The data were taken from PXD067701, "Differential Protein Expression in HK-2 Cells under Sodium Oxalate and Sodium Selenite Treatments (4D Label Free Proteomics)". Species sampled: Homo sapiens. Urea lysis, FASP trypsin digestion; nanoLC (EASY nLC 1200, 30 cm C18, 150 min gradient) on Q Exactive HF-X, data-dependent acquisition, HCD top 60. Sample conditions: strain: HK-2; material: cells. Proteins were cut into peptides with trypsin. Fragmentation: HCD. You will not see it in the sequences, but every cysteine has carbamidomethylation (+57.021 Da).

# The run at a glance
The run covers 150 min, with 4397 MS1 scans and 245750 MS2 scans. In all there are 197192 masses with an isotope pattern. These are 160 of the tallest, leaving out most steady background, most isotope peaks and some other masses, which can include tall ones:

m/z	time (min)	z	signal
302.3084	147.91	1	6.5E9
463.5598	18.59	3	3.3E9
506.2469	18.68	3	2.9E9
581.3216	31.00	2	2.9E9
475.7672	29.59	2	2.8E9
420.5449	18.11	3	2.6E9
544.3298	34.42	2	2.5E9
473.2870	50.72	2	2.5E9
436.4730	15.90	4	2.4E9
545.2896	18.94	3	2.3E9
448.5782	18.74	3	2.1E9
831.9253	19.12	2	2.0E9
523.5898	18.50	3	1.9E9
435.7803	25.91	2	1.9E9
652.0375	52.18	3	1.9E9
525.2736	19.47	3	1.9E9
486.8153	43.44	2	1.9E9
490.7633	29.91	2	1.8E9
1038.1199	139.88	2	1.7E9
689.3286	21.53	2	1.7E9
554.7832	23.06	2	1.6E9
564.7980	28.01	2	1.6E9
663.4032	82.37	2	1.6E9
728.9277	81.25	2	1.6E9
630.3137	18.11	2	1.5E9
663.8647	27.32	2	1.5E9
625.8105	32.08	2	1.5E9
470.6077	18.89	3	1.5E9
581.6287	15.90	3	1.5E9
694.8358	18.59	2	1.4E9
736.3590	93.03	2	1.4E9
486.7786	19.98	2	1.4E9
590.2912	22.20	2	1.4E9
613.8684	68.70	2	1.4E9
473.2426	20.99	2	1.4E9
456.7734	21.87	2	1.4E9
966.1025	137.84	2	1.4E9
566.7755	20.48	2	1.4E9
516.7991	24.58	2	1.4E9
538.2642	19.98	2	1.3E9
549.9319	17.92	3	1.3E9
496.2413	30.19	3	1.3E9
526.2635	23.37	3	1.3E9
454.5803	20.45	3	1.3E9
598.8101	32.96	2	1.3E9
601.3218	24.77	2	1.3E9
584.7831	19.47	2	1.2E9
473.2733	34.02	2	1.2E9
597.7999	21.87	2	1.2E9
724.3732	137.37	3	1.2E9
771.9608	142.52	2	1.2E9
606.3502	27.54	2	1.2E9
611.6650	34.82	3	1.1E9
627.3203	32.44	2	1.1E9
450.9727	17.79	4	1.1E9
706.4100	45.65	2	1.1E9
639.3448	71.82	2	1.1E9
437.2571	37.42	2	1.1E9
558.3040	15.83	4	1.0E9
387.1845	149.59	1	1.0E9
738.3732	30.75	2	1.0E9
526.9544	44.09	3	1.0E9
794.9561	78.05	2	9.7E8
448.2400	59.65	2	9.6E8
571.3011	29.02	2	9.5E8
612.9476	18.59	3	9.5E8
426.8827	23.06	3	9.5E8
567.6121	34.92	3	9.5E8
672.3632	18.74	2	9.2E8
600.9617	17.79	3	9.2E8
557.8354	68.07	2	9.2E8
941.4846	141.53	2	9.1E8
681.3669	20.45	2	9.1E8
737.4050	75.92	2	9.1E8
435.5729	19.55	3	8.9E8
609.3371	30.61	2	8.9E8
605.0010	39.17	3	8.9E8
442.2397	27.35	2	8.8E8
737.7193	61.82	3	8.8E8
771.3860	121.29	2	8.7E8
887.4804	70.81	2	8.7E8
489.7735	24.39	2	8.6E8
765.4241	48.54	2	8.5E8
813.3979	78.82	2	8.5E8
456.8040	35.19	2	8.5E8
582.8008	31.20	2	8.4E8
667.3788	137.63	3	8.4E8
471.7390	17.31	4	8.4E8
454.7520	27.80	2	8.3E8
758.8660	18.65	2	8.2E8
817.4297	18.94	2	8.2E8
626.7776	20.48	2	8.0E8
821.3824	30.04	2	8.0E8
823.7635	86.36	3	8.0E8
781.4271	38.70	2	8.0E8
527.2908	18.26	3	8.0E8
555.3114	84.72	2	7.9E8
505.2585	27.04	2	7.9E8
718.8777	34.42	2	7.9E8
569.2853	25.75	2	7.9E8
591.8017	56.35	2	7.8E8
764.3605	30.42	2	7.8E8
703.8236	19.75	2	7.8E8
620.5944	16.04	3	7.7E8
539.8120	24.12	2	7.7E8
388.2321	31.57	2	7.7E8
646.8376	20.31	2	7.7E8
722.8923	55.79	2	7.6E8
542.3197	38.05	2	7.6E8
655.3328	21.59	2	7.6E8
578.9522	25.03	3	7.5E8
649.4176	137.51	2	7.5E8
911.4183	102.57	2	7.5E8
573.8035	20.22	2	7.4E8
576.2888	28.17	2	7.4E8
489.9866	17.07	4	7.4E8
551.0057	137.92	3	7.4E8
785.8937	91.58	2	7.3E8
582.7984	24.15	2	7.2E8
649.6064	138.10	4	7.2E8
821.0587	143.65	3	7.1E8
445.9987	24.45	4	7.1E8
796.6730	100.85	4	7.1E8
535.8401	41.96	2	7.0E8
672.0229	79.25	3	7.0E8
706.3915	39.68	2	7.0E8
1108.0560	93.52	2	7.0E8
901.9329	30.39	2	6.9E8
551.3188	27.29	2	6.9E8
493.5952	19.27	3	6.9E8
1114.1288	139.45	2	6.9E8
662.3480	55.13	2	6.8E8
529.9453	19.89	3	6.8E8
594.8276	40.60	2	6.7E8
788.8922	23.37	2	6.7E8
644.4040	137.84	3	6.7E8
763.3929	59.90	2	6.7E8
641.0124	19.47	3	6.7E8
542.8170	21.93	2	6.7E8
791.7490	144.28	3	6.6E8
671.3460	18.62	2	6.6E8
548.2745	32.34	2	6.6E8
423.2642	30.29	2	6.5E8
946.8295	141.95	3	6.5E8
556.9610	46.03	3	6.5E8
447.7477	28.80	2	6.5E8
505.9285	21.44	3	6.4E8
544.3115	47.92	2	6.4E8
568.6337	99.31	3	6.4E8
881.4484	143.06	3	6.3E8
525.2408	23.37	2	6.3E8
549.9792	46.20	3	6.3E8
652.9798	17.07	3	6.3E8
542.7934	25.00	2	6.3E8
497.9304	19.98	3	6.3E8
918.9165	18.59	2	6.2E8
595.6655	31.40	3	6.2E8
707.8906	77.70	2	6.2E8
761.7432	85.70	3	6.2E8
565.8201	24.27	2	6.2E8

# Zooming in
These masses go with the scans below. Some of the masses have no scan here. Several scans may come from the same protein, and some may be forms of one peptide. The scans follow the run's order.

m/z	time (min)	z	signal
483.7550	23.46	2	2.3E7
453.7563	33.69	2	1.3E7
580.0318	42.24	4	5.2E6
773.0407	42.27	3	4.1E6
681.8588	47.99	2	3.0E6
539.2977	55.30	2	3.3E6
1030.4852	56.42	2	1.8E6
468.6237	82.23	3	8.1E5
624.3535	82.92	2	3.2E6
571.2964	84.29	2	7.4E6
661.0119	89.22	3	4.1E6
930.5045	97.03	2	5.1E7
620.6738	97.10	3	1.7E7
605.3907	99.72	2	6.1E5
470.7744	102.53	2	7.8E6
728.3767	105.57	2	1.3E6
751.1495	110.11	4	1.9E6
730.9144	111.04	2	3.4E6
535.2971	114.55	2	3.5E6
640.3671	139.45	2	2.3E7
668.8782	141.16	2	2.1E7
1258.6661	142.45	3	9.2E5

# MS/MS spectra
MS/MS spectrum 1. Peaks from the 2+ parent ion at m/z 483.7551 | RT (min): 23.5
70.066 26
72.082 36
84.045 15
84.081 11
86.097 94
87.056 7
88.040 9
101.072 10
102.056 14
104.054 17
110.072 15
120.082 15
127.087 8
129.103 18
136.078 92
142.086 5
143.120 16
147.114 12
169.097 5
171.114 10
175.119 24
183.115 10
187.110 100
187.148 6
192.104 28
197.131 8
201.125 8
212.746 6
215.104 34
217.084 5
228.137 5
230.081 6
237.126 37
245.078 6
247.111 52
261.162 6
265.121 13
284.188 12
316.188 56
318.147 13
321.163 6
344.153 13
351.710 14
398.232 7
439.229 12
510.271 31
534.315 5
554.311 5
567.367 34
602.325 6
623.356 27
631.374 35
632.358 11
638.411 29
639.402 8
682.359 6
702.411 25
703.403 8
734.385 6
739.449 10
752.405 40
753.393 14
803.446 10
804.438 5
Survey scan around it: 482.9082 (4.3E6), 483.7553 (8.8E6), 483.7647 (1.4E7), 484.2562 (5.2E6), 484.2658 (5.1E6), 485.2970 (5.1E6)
Likeliest peptide: DVEIATYR
Est. probability: 98%
From: Keratin, type II cytoskeletal 6B (KRT6B, P04259) (or a close relative), a common contaminant
Explained peaks:
y1	175.119
y3	439.229
y4	510.271
y5	623.356
y6	752.405
b2	215.104
b3	344.153
y2-NH3	321.163
y6-H2O	734.385
a1	88.040
a2	187.110
internal TY-CO	237.126
internal TY-H2O	247.111
internal TY	265.121
imm V	72.082
imm E-H2O	84.045
imm L/I	86.097
imm E	102.056
imm Y	136.078

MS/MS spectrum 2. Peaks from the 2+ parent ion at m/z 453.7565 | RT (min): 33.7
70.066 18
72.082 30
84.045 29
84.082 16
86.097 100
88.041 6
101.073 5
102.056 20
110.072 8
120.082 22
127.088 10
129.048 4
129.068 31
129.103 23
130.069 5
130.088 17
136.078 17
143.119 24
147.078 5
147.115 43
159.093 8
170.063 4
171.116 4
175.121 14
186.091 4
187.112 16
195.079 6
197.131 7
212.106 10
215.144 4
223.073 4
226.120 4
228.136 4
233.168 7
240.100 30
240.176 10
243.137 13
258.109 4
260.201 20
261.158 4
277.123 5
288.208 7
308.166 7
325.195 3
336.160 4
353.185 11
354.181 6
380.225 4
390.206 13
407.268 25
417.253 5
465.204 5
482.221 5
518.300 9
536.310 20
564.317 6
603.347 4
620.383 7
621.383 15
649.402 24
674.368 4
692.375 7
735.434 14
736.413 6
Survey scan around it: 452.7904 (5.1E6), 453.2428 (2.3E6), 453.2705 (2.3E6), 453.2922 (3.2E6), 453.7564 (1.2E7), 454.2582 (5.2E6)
Likeliest peptide: QEIEFLK
Est. probability: 98%
From: Keratin, type II cytoskeletal 2 epidermal (KRT2, P35908) (or a close relative), a common contaminant
Explained peaks:
y1	147.115
y2	260.201
y3	407.268
y4	536.310
y5	649.402
y5²⁺	325.195
b2	258.109
y1-H2O	129.103
y1-NH3	130.088
y4-H2O	518.300
b2-H2O	240.100
b3-H2O	353.185
b4-H2O	482.221
a1	101.073
internal EI	243.137
internal IEF	390.206
imm E-H2O	84.045
imm K-NH3	84.082
imm L/I	86.097
imm E	102.056
imm F	120.082

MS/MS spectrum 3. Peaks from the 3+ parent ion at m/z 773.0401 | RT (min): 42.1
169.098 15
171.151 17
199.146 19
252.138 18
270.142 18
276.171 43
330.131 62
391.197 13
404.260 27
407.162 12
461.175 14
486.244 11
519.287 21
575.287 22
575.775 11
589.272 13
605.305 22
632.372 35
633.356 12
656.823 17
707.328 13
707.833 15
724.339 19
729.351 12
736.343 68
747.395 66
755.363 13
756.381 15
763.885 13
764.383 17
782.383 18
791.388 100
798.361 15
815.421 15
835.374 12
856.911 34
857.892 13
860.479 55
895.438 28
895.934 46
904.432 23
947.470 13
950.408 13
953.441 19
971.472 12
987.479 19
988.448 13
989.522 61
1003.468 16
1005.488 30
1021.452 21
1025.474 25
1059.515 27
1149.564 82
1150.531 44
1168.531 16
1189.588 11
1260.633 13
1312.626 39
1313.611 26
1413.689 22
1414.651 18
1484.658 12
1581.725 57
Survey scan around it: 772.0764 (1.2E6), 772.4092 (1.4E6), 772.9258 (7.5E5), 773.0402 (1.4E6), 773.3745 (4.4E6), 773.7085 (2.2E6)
Likeliest peptide: FKDDVMPATYCEIDLDKEK
Est. probability: 99%
From: Transmembrane 9 superfamily member 3 (TM9SF3, Q9HD45)
Explained peaks:
y3	404.260
y4	519.287
y5	632.372
y6	747.395
y7	860.479
y8	989.522
y9	1149.564
y9²⁺	575.287
y10	1312.626
y10²⁺	656.823
y11	1413.689
y11²⁺	707.328
y13	1581.725
y13²⁺	791.388
y14²⁺	856.911
b2	276.171
b3	391.197
b5	605.305
b6	736.343
b8	904.432
b9	1005.488
b10	1168.531
b17²⁺	1021.452
y13-H2O²⁺	782.383
b9-H2O	987.479
b9-NH3	988.448
b10-H2O	1150.531
b10-H2O²⁺	575.775
internal PA	169.098
internal DDV	330.131
internal DDVM	461.175
y11²⁺ M+1	707.833

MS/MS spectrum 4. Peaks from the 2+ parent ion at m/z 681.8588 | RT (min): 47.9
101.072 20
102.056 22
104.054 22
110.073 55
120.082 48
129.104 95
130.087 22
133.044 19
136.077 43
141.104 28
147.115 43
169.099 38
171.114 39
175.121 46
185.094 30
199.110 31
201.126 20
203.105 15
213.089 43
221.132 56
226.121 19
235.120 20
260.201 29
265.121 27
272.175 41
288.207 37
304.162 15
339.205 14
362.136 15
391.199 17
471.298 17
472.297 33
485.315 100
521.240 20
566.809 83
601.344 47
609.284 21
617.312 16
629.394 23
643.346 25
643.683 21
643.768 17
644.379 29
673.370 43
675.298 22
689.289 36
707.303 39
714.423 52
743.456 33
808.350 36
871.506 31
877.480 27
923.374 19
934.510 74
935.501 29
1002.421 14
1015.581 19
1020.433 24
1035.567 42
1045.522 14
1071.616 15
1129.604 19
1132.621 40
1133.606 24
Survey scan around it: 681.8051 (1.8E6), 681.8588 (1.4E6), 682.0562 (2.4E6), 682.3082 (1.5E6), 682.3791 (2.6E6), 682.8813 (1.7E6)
Likeliest peptide: ETPTGYIESLPR
Est. probability: 99%
From: Nucleosome assembly protein 1-like 1 (NAP1L1, P55209)
Explained peaks:
y1	175.121
y2	272.175
y4	472.297
y5	601.344
y6	714.423
y7	877.480
y8	934.510
y9	1035.567
y10	1132.621
y10²⁺	566.809
b2-H2O	213.089
a1	102.056
a2	203.105
imm Y	136.077

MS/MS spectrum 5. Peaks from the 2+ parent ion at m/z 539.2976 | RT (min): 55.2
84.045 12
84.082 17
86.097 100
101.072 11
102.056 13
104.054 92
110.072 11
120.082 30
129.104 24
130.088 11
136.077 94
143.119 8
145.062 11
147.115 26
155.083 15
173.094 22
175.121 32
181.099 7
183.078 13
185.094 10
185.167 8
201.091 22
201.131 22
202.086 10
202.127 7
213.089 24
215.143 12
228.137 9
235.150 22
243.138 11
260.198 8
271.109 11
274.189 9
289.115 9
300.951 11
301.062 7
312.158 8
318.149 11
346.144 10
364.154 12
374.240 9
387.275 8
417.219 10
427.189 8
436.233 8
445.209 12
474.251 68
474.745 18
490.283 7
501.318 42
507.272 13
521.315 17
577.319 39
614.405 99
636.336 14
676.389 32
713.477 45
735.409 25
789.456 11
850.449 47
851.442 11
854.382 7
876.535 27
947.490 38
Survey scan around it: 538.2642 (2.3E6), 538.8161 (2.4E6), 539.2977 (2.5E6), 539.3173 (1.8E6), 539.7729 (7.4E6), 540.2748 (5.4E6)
Likeliest peptide: SGGSLVSMLAR
Est. probability: 90%
From: 6-phosphogluconolactonase (PGLS, O95336)
Explained peaks:
y1	175.121
y4	490.283
y5	577.319
y6	676.389
y7	789.456
b2	145.062
b3	202.086
b4	289.115
b4-H2O	271.109
internal VSM	318.149
imm L/I	86.097
imm M	104.054

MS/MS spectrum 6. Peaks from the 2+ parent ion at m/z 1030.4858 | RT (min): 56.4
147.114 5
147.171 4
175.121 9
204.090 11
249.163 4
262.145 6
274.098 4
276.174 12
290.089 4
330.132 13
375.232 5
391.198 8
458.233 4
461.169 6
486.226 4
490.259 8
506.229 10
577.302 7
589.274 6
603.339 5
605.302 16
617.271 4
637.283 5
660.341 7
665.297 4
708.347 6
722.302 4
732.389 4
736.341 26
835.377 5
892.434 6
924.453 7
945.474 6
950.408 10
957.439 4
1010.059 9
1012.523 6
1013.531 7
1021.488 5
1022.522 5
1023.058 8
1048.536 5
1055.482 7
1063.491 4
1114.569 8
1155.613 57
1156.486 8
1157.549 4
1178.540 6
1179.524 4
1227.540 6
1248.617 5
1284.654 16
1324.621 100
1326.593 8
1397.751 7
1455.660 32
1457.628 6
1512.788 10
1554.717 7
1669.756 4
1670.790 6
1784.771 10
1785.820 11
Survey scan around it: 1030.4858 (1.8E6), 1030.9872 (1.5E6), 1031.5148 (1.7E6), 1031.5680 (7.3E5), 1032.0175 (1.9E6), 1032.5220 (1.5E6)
Relative to scan 3, this peptide measures about 257.14 Da lighter. The peaks in common include that scan's b2, b3, b5 and b6. Shifted by that mass: that scan's y3 to 147.114 (y1 here), y4 to 262.145 (y2 here), y5 to 375.232 (y3 here), y6 to 490.259 (y4 here), y7 to 603.339 (y5 here).
Likeliest peptide: FKDDVMPATYCEIDLDK
Est. probability: 99%
From: Transmembrane 9 superfamily member 3 (TM9SF3, Q9HD45)
Explained peaks:
y1	147.114
y2	262.145
y3	375.232
y4	490.259
y5	603.339
y6	732.389
y8	1055.482
y10	1227.540
y11	1324.621
y12	1455.660
y13	1554.717
y14	1669.756
y14²⁺	835.377
y15	1784.771
b2	276.174
b3	391.198
b4	506.229
b5	605.302
b6	736.341
b12	1457.628
b16²⁺	957.439
a5	577.302
a6	708.347
precursor-H2O²⁺	1021.488
internal DDV	330.132
internal KDDV	458.233

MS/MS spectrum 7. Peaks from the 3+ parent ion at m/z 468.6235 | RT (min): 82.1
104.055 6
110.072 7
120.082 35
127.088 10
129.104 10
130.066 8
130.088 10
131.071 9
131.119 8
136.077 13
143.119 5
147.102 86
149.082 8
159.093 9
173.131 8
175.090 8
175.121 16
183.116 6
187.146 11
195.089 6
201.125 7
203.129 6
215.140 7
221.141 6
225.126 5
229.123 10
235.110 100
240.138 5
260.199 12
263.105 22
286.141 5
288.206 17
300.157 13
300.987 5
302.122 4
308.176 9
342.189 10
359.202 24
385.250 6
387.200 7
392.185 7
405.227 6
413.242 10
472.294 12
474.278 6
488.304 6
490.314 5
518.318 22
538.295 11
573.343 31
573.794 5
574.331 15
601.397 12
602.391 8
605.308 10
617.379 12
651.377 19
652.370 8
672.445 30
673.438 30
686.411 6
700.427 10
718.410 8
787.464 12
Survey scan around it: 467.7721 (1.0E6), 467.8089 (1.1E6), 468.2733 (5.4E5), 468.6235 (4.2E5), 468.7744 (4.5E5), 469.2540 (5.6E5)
Likeliest peptide: HGLPLVTLTLPSR
Est. probability: 99%
From: Calcium uniporter regulatory subunit MCUb, mitochondrial (MCUB, Q9NWR8)
Explained peaks:
y1	175.121
y3	359.202
y4	472.294
y5	573.343
y6	686.411
y7	787.464
b2	195.089
b3	308.176
b4	405.227
b5	518.318
b6	617.379
b7-H2O	700.427
a5	490.314
imm H	110.072

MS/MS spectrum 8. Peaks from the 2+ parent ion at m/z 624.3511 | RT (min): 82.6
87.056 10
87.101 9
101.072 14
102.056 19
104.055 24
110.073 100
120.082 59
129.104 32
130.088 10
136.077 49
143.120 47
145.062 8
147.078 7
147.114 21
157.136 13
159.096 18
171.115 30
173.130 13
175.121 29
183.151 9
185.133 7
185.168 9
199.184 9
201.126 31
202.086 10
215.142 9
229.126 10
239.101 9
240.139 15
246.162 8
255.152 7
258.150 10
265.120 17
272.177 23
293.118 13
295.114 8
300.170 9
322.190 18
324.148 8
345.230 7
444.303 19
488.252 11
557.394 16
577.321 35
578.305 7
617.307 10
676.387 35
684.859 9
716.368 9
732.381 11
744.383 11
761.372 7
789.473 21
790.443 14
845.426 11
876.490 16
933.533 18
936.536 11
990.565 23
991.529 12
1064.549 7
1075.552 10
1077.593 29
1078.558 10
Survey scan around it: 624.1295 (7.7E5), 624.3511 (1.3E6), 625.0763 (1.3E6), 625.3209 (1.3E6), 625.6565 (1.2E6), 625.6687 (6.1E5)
Relative to scan 5, this peptide measures about 170.11 Da heavier. Shared peaks include that scan's y1, y5, y6 and y7.
Likeliest peptide: GLSGGSLVSMLAR
Est. probability: 99%
From: 6-phosphogluconolactonase (PGLS, O95336)
Explained peaks:
y1	175.121
y2	246.162
y5	577.321
y6	676.387
y7	789.473
y9	933.533
y10	990.565
y11	1077.593
b2	171.115
b3	258.150
b3-H2O	240.139
a2	143.120
internal SGG	202.086
imm M	104.055

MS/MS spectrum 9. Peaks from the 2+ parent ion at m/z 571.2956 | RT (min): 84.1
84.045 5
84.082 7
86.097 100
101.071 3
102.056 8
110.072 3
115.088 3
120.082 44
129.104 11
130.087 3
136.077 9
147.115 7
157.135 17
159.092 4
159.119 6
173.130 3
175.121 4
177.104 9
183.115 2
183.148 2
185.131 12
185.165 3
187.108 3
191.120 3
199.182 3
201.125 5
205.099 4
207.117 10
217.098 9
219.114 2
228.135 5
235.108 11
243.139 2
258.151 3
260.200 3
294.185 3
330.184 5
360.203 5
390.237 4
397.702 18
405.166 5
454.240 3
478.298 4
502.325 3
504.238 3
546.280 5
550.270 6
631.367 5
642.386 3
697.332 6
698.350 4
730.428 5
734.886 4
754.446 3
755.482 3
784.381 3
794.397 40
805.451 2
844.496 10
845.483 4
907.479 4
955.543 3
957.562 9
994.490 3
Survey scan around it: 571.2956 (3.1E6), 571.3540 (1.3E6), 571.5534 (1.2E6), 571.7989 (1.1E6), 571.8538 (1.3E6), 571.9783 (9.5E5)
Likeliest peptide: FSLPFCVGSK
Est. probability: 99%
From: Transmembrane 9 superfamily member 3 (TM9SF3, Q9HD45)
Explained peaks:
y1	147.115
y4	390.237
y5	550.270
y6	697.332
y7	794.397
y7²⁺	397.702
y8	907.479
y8²⁺	454.240
y9	994.490
b2	235.108
y1-H2O	129.104
y1-NH3	130.087
b2-H2O	217.098
b3-H2O	330.184
a2	207.117
internal SL-CO	173.130
internal SL-H2O	183.115
internal SL	201.125
imm K-NH3	84.082
imm L/I	86.097
imm F	120.082

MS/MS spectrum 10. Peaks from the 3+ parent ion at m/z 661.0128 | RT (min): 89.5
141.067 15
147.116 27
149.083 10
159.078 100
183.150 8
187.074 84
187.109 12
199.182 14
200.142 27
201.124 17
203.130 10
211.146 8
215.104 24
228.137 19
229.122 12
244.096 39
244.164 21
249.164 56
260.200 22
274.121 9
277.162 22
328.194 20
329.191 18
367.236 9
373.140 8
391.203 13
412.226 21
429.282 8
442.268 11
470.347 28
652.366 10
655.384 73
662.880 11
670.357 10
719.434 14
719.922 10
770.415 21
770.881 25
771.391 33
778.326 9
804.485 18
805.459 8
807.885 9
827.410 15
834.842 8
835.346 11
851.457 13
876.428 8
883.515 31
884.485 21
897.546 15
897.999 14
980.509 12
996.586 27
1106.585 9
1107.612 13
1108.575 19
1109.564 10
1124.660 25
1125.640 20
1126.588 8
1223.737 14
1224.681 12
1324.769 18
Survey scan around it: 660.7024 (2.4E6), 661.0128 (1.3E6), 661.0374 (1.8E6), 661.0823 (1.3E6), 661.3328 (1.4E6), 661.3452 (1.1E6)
Likeliest peptide: VDLLSDMVQEHDEPILK
Est. probability: 90%
From: Nucleosome assembly protein 1-like 1 (NAP1L1, P55209)
Explained peaks:
y1	147.116
y2	260.200
y4	470.347
y7	851.457
y8	980.509
y9	1108.575
y13²⁺	770.881
y14²⁺	827.410
b2	215.104
b3	328.194
a2	187.109

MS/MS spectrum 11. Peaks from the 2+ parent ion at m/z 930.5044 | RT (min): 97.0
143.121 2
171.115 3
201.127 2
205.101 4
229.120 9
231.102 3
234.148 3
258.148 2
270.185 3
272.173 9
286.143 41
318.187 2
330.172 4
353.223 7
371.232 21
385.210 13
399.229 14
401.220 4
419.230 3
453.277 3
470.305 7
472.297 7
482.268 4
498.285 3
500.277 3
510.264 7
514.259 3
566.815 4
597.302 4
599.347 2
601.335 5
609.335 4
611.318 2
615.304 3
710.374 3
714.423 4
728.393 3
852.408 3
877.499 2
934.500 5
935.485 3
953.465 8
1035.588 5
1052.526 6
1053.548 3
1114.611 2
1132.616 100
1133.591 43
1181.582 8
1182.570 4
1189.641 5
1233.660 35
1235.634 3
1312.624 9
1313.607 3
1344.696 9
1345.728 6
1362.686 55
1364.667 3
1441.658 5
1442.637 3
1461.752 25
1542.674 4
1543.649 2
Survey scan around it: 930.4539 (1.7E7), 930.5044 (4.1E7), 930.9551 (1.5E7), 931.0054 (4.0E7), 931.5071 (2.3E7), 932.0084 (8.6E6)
Against scan 4, this peptide measures about 497.29 Da heavier. The peaks in common include that scan's y2, y4, y5, y6, y7, y8, y10 and y10²⁺.
Likeliest peptide: LDGLVETPTGYIESLPR
Est. probability: 99%
From: Nucleosome assembly protein 1-like 1 (NAP1L1, P55209)
Explained peaks:
y2	272.173
y4	472.297
y5	601.335
y6	714.423
y7	877.499
y8	934.500
y10	1132.616
y10²⁺	566.815
y11	1233.660
y12	1362.686
y13	1461.752
b2	229.120
b3	286.143
b4	399.229
b5	498.285
b7	728.393
y10-H2O	1114.611
y12-H2O	1344.696
b6-H2O	609.335
b7-H2O	710.374
a2	201.127
a3	258.148
a4	371.232
a5	470.305
internal GL-CO	143.121
internal GL	171.115
internal ET	231.102
internal GLV	270.185
internal VET	330.172
internal DGLV	385.210

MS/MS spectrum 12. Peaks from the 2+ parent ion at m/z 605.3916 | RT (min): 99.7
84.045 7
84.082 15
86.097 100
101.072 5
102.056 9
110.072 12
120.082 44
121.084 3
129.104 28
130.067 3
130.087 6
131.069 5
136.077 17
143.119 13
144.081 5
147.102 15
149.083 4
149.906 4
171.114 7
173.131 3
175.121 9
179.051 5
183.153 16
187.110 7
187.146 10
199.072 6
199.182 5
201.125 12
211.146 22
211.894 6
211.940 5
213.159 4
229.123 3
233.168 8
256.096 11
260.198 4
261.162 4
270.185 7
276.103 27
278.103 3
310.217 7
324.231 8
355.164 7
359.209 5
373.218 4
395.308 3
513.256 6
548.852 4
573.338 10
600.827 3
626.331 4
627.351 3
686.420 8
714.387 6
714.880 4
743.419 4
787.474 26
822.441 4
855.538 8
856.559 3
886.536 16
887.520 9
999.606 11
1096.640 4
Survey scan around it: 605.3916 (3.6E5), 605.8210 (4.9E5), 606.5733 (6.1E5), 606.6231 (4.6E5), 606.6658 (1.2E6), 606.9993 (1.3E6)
Compared with scan 7, this peptide measures about 194.08 Da lighter. The peaks in common include scan 7's y1, y3, y5, y6 and y7. Moved by the same mass: that scan's b4 to 211.146 (b2 here), b5 to 324.231 (b3 here).
Likeliest peptide: LPLVTLTLPSR
Est. probability: 99%
From: Calcium uniporter regulatory subunit MCUb, mitochondrial (MCUB, Q9NWR8)
Explained peaks:
y1	175.121
y3	359.209
y5	573.338
y6	686.420
y7	787.474
y8	886.536
y9	999.606
y10²⁺	548.852
b2	211.146
b3	324.231
a2	183.153
internal PLV	310.217
imm L/I	86.097

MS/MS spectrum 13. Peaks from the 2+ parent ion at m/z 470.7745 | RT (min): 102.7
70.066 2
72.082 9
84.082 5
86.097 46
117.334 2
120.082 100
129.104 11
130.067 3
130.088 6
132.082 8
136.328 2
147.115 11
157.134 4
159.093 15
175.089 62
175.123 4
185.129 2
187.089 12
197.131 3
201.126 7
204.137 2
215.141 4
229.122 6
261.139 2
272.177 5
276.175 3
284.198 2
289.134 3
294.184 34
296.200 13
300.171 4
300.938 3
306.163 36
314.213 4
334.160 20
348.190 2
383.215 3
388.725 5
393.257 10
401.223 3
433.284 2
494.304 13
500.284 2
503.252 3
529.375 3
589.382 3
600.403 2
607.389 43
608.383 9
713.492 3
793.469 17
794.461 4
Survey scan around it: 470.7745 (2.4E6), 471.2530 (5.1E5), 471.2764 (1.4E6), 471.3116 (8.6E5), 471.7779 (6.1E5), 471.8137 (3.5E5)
Likeliest peptide: FWLTVFK
Est. probability: 99%
From: Nucleosome assembly protein 1-like 1 (NAP1L1, P55209)
Explained peaks:
y1	147.115
y2	294.184
y3	393.257
y4	494.304
y5	607.389
y6	793.469
b2	334.160
y1-H2O	129.104
y1-NH3	130.088
y2-H2O	276.175
y5-H2O	589.382
y6-NH3²⁺	388.725
a2	306.163
internal LT-H2O	197.131
internal TV	201.126
internal LT	215.141
internal LTV-H2O	296.200
internal LTV	314.213
internal WLT-H2O	383.215
internal WLT	401.223
imm V	72.082
imm K-NH3	84.082
imm L/I	86.097
imm F	120.082
imm W	159.093

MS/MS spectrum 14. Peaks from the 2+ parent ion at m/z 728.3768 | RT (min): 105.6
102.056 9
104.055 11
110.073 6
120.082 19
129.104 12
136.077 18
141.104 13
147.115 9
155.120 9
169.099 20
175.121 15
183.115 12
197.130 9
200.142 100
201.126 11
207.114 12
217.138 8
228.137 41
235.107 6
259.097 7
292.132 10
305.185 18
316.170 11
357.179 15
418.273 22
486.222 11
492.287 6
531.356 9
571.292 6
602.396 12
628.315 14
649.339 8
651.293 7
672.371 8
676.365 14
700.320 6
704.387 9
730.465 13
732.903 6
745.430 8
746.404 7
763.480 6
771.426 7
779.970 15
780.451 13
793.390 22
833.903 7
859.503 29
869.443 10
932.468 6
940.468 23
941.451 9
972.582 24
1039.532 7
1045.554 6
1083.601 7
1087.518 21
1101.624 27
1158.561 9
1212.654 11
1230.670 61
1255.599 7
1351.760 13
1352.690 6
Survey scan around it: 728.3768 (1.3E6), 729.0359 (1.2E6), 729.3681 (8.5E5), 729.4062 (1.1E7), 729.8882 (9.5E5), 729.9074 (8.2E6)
Likeliest peptide: LSPAFFGEDGIFR
Est. probability: 99%
From: Pre-B-cell leukemia transcription factor-interacting protein 1 (PBXIP1, Q96AQ6)
Explained peaks:
y1	175.121
y4	492.287
y7	793.390
y8	940.468
y9	1087.518
y10	1158.561
y11	1255.599
y11²⁺	628.315
b2	201.126
b2-H2O	183.115
imm E	102.056
imm F	120.082

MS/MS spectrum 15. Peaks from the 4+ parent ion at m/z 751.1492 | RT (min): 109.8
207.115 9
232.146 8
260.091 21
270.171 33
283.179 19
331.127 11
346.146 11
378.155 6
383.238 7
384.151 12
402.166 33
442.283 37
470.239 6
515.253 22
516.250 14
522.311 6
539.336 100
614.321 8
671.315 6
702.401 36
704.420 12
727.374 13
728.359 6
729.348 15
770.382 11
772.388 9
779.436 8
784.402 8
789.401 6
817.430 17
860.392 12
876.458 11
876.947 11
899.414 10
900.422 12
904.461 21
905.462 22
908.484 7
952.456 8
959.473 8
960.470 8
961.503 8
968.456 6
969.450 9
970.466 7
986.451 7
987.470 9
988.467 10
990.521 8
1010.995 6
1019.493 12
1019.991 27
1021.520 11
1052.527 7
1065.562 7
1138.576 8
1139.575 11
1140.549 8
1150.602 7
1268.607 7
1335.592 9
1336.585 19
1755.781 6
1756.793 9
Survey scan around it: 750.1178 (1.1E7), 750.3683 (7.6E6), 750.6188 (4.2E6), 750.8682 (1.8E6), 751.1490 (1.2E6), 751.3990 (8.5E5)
Likeliest peptide: KSISHYHETLGEALQGVELEFSGLDIK via the M+1 peak
Est. probability: 45%
From: Transmembrane 9 superfamily member 3 (TM9SF3, Q9HD45), if the peptide is right
Explained peaks:
y7	779.436
y8	908.484
y10	1150.602
y20-H2O²⁺	1065.562

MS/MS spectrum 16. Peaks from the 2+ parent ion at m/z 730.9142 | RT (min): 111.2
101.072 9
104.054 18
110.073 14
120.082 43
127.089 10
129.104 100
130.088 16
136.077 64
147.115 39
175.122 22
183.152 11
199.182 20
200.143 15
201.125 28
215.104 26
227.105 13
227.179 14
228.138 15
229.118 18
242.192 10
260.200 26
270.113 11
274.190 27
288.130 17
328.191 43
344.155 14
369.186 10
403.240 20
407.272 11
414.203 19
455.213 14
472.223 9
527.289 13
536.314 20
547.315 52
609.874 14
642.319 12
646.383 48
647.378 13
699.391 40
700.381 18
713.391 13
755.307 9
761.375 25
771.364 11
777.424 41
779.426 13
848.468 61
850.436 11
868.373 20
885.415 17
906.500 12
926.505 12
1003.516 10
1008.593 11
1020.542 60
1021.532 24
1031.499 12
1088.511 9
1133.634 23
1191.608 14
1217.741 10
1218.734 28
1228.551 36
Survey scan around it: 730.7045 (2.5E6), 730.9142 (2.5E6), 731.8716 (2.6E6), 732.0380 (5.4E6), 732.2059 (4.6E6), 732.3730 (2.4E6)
Relative to scan 2, this peptide measures about 554.32 Da heavier. Recurring here: that scan's y1, y2, y3 and y4.
Likeliest peptide: VDLLNQEIEFLK
Est. probability: 99%
From: Keratin, type II cytoskeletal 2 epidermal (KRT2, P35908) (or a close relative), a common contaminant
Explained peaks:
y1	147.115
y2	260.200
y3	407.272
y4	536.314
y7	906.500
y8	1020.542
y9	1133.634
b2	215.104
b3	328.191
y1-H2O	129.104
y1-NH3	130.088
y8-NH3	1003.516
imm Q	101.072
imm F	120.082

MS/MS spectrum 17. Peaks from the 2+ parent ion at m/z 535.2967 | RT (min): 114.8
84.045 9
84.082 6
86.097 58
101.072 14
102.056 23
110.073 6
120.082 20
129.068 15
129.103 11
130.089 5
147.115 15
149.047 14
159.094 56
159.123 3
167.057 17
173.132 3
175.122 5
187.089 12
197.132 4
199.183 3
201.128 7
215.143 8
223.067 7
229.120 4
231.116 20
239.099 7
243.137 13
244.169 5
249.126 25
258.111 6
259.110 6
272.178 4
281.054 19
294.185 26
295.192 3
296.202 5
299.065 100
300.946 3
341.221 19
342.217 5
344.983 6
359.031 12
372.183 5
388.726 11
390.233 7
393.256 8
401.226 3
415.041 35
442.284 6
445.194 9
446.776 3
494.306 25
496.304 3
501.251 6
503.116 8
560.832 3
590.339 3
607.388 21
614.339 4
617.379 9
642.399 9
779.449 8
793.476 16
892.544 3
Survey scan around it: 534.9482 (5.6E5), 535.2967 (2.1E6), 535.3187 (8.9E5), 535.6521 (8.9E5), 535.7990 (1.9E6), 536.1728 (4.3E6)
Relative to scan 13, this peptide measures about 129.04 Da heavier. Recurring here: that scan's y1, y2, y3, y4, y5 and y6.
Likeliest peptide: EFWLTVFK
Est. probability: 99%
From: Nucleosome assembly protein 1-like 1 (NAP1L1, P55209)
Explained peaks:
y1	147.115
y2	294.185
y3	393.256
y4	494.306
y5	607.388
y6	793.476
y1-H2O	129.103
y1-NH3	130.089
y5-H2O²⁺	295.192
y6-NH3²⁺	388.726
b2-H2O	259.110
b3-H2O	445.194
a1	102.056
a2	249.126
internal TV-CO	173.132
internal LT-H2O	197.132
internal TV	201.128
internal LT	215.143
internal WLT	401.226
imm E-H2O	84.045
imm K-NH3	84.082
imm L/I	86.097
imm F	120.082
imm W	159.094

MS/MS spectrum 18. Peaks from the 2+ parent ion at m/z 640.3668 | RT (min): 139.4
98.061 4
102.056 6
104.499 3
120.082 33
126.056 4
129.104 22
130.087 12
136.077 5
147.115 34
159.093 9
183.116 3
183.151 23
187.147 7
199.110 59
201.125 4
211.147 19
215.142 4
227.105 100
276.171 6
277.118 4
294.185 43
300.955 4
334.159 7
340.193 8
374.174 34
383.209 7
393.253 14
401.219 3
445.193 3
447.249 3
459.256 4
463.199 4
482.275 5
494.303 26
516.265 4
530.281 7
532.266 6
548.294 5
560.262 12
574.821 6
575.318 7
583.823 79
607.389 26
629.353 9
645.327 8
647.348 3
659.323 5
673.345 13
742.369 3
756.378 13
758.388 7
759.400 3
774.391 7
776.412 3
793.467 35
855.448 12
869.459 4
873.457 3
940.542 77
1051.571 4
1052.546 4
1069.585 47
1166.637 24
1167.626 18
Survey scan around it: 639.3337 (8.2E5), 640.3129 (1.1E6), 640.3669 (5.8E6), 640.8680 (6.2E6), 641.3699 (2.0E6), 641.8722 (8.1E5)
Against scan 17, the neutral mass is about 210.14 Da heavier. Recurring here: that scan's y1, y2, y3, y4, y5 and y6.
Likeliest peptide: IPEFWLTVFK
Est. probability: 99%
From: Nucleosome assembly protein 1-like 1 (NAP1L1, P55209)
Explained peaks:
y1	147.115
y2	294.185
y3	393.253
y4	494.303
y5	607.389
y6	793.467
y7	940.542
y8	1069.585
y9	1166.637
y9²⁺	583.823
b2	211.147
b3	340.193
b5	673.345
y1-H2O	129.104
y1-NH3	130.087
y8-H2O	1051.571
y9-H2O²⁺	574.821
b7-H2O	869.459
a2	183.151
internal TV-H2O	183.116
internal LT-CO	187.147
internal PE-CO	199.110
internal TV	201.125
internal LT	215.142
internal PE	227.105
internal FW	334.159
internal PEF	374.174
internal FWLT	548.294
internal PEFWLT	774.391
imm E	102.056
imm F	120.082
imm W	159.093
y9-H2O²⁺ M+1	575.318

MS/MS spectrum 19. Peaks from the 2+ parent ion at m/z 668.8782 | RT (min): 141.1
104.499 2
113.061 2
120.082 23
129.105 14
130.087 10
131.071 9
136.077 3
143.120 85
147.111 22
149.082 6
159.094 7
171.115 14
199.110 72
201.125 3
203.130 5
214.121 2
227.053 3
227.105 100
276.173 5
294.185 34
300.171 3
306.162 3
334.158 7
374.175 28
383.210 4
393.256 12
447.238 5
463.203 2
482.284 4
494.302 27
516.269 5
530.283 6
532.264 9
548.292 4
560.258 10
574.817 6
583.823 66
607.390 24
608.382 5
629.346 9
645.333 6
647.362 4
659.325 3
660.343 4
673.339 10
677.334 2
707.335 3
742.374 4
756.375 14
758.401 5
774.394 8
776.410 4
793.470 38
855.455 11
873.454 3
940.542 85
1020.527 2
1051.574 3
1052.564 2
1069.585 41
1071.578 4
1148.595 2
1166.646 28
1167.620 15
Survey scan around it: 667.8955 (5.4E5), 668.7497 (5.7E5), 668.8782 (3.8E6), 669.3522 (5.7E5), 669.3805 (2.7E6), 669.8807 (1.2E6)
Relative to scan 18, this peptide measures about 57.02 Da heavier. Recurring here: scan 18's y3, y4, y5, y6, y7, y8, y9 and y9²⁺.
Likeliest peptide: GIPEFWLTVFK
Est. probability: 99%
From: Nucleosome assembly protein 1-like 1 (NAP1L1, P55209)
Explained peaks:
y2	294.185
y3	393.256
y4	494.302
y5	607.390
y6	793.470
y7	940.542
y8	1069.585
y9	1166.646
y9²⁺	583.823
b2	171.115
y1-H2O	129.105
y1-NH3	130.087
y2-H2O	276.173
y8-H2O	1051.574
y8-NH3	1052.564
y9-H2O²⁺	574.817
a2	143.120
internal PE-CO	199.110
internal TV	201.125
internal PE	227.105
internal FW-CO	306.162
internal FW	334.158
internal PEF	374.175
internal EFW	463.203
internal FWLT	548.292
internal PEFW	560.258
internal PEFWL	673.339
internal PEFWLT	774.394
imm F	120.082
imm W	159.094

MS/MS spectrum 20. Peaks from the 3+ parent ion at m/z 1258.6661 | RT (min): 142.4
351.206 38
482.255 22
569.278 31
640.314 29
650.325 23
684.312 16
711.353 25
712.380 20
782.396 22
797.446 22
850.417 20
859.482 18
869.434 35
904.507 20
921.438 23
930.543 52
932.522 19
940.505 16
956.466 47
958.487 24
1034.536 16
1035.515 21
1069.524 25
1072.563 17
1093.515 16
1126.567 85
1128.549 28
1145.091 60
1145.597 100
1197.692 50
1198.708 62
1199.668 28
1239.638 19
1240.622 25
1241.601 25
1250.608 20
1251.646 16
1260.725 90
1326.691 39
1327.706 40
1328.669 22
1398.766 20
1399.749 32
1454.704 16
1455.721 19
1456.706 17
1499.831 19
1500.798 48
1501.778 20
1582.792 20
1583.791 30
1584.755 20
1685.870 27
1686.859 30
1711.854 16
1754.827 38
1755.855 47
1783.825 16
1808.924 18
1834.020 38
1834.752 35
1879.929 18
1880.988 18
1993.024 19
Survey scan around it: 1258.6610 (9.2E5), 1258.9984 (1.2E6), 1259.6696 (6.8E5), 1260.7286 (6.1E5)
Likeliest peptide: ILTAALEFVPAHGWTAEAIAEGAQSLGLSSAAASMFGK
Est. probability: 90%
From: Ubiquinone biosynthesis protein COQ9, mitochondrial (COQ9, O75208)
Explained peaks:
y3	351.206
y4	482.255
y5	569.278
y6	640.314
y7	711.353
y8	782.396
y9	869.434
y10	956.466
y11	1069.524
y12	1126.567
y13	1239.638
y14	1326.691
y15	1454.704
y17	1582.792
y18	1711.854
b8	859.482
y17 M+1	1583.791
Likely co-fragmented peptide: YGSYNVFWTSNPGLPLLTEMVK [z=2] - y8 930.543, y11 1197.692, y13 1398.766, y14 1499.831

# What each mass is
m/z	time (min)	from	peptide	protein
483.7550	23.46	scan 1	DVEIATYR	KRT6B (or a close relative), a contaminant
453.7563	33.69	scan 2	QEIEFLK	KRT2 (or a close relative), a contaminant
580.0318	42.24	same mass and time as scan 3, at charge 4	FKDDVMPATYCEIDLDKEK	TM9SF3
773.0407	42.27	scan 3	FKDDVMPATYCEIDLDKEK	TM9SF3
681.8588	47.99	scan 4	ETPTGYIESLPR	NAP1L1
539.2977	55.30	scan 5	SGGSLVSMLAR	PGLS
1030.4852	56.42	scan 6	FKDDVMPATYCEIDLDK	TM9SF3
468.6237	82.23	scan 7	HGLPLVTLTLPSR	MCUB
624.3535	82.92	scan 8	GLSGGSLVSMLAR	PGLS
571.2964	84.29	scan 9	FSLPFCVGSK	TM9SF3
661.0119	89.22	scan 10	VDLLSDMVQEHDEPILK	NAP1L1
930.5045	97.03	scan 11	LDGLVETPTGYIESLPR	NAP1L1
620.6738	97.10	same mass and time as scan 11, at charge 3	LDGLVETPTGYIESLPR	NAP1L1
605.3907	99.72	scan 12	LPLVTLTLPSR	MCUB
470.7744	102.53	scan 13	FWLTVFK	NAP1L1
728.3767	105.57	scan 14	LSPAFFGEDGIFR	PBXIP1
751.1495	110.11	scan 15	KSISHYHETLGEALQGVELEFSGLDIK via the M+1 peak (only a guess)	TM9SF3, if the peptide is right
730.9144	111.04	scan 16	VDLLNQEIEFLK	KRT2 (or a close relative), a contaminant
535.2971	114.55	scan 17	EFWLTVFK	NAP1L1
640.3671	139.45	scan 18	IPEFWLTVFK	NAP1L1
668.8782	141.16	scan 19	GIPEFWLTVFK	NAP1L1
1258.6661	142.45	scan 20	ILTAALEFVPAHGWTAEAIAEGAQSLGLSSAAASMFGK	COQ9

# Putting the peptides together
- Scans 2 and 16: 2 peptides of Keratin, type II cytoskeletal 2 epidermal (KRT2, P35908), a common contaminant. These scans cover residues 303-314 of its 639 residues.
- Scans 3, 6 and 9: 3 peptides of Transmembrane 9 superfamily member 3 (TM9SF3, Q9HD45). These scans cover residues 61-70 and 98-116 of its 589 residues. Scan 15 may belong here too.
- Scans 4, 10, 11, 13, 17, 18 and 19: 7 peptides of Nucleosome assembly protein 1-like 1 (NAP1L1, P55209). These scans cover residues 56-72, 166-176 and 178-194 of its 391 residues.
- Scans 5 and 8: 2 peptides of 6-phosphogluconolactonase (PGLS, O95336). These scans cover residues 44-56 of its 258 residues.
- Scans 7 and 12: 2 peptides of Calcium uniporter regulatory subunit MCUb, mitochondrial (MCUB, Q9NWR8). These scans cover residues 66-78 of its 336 residues.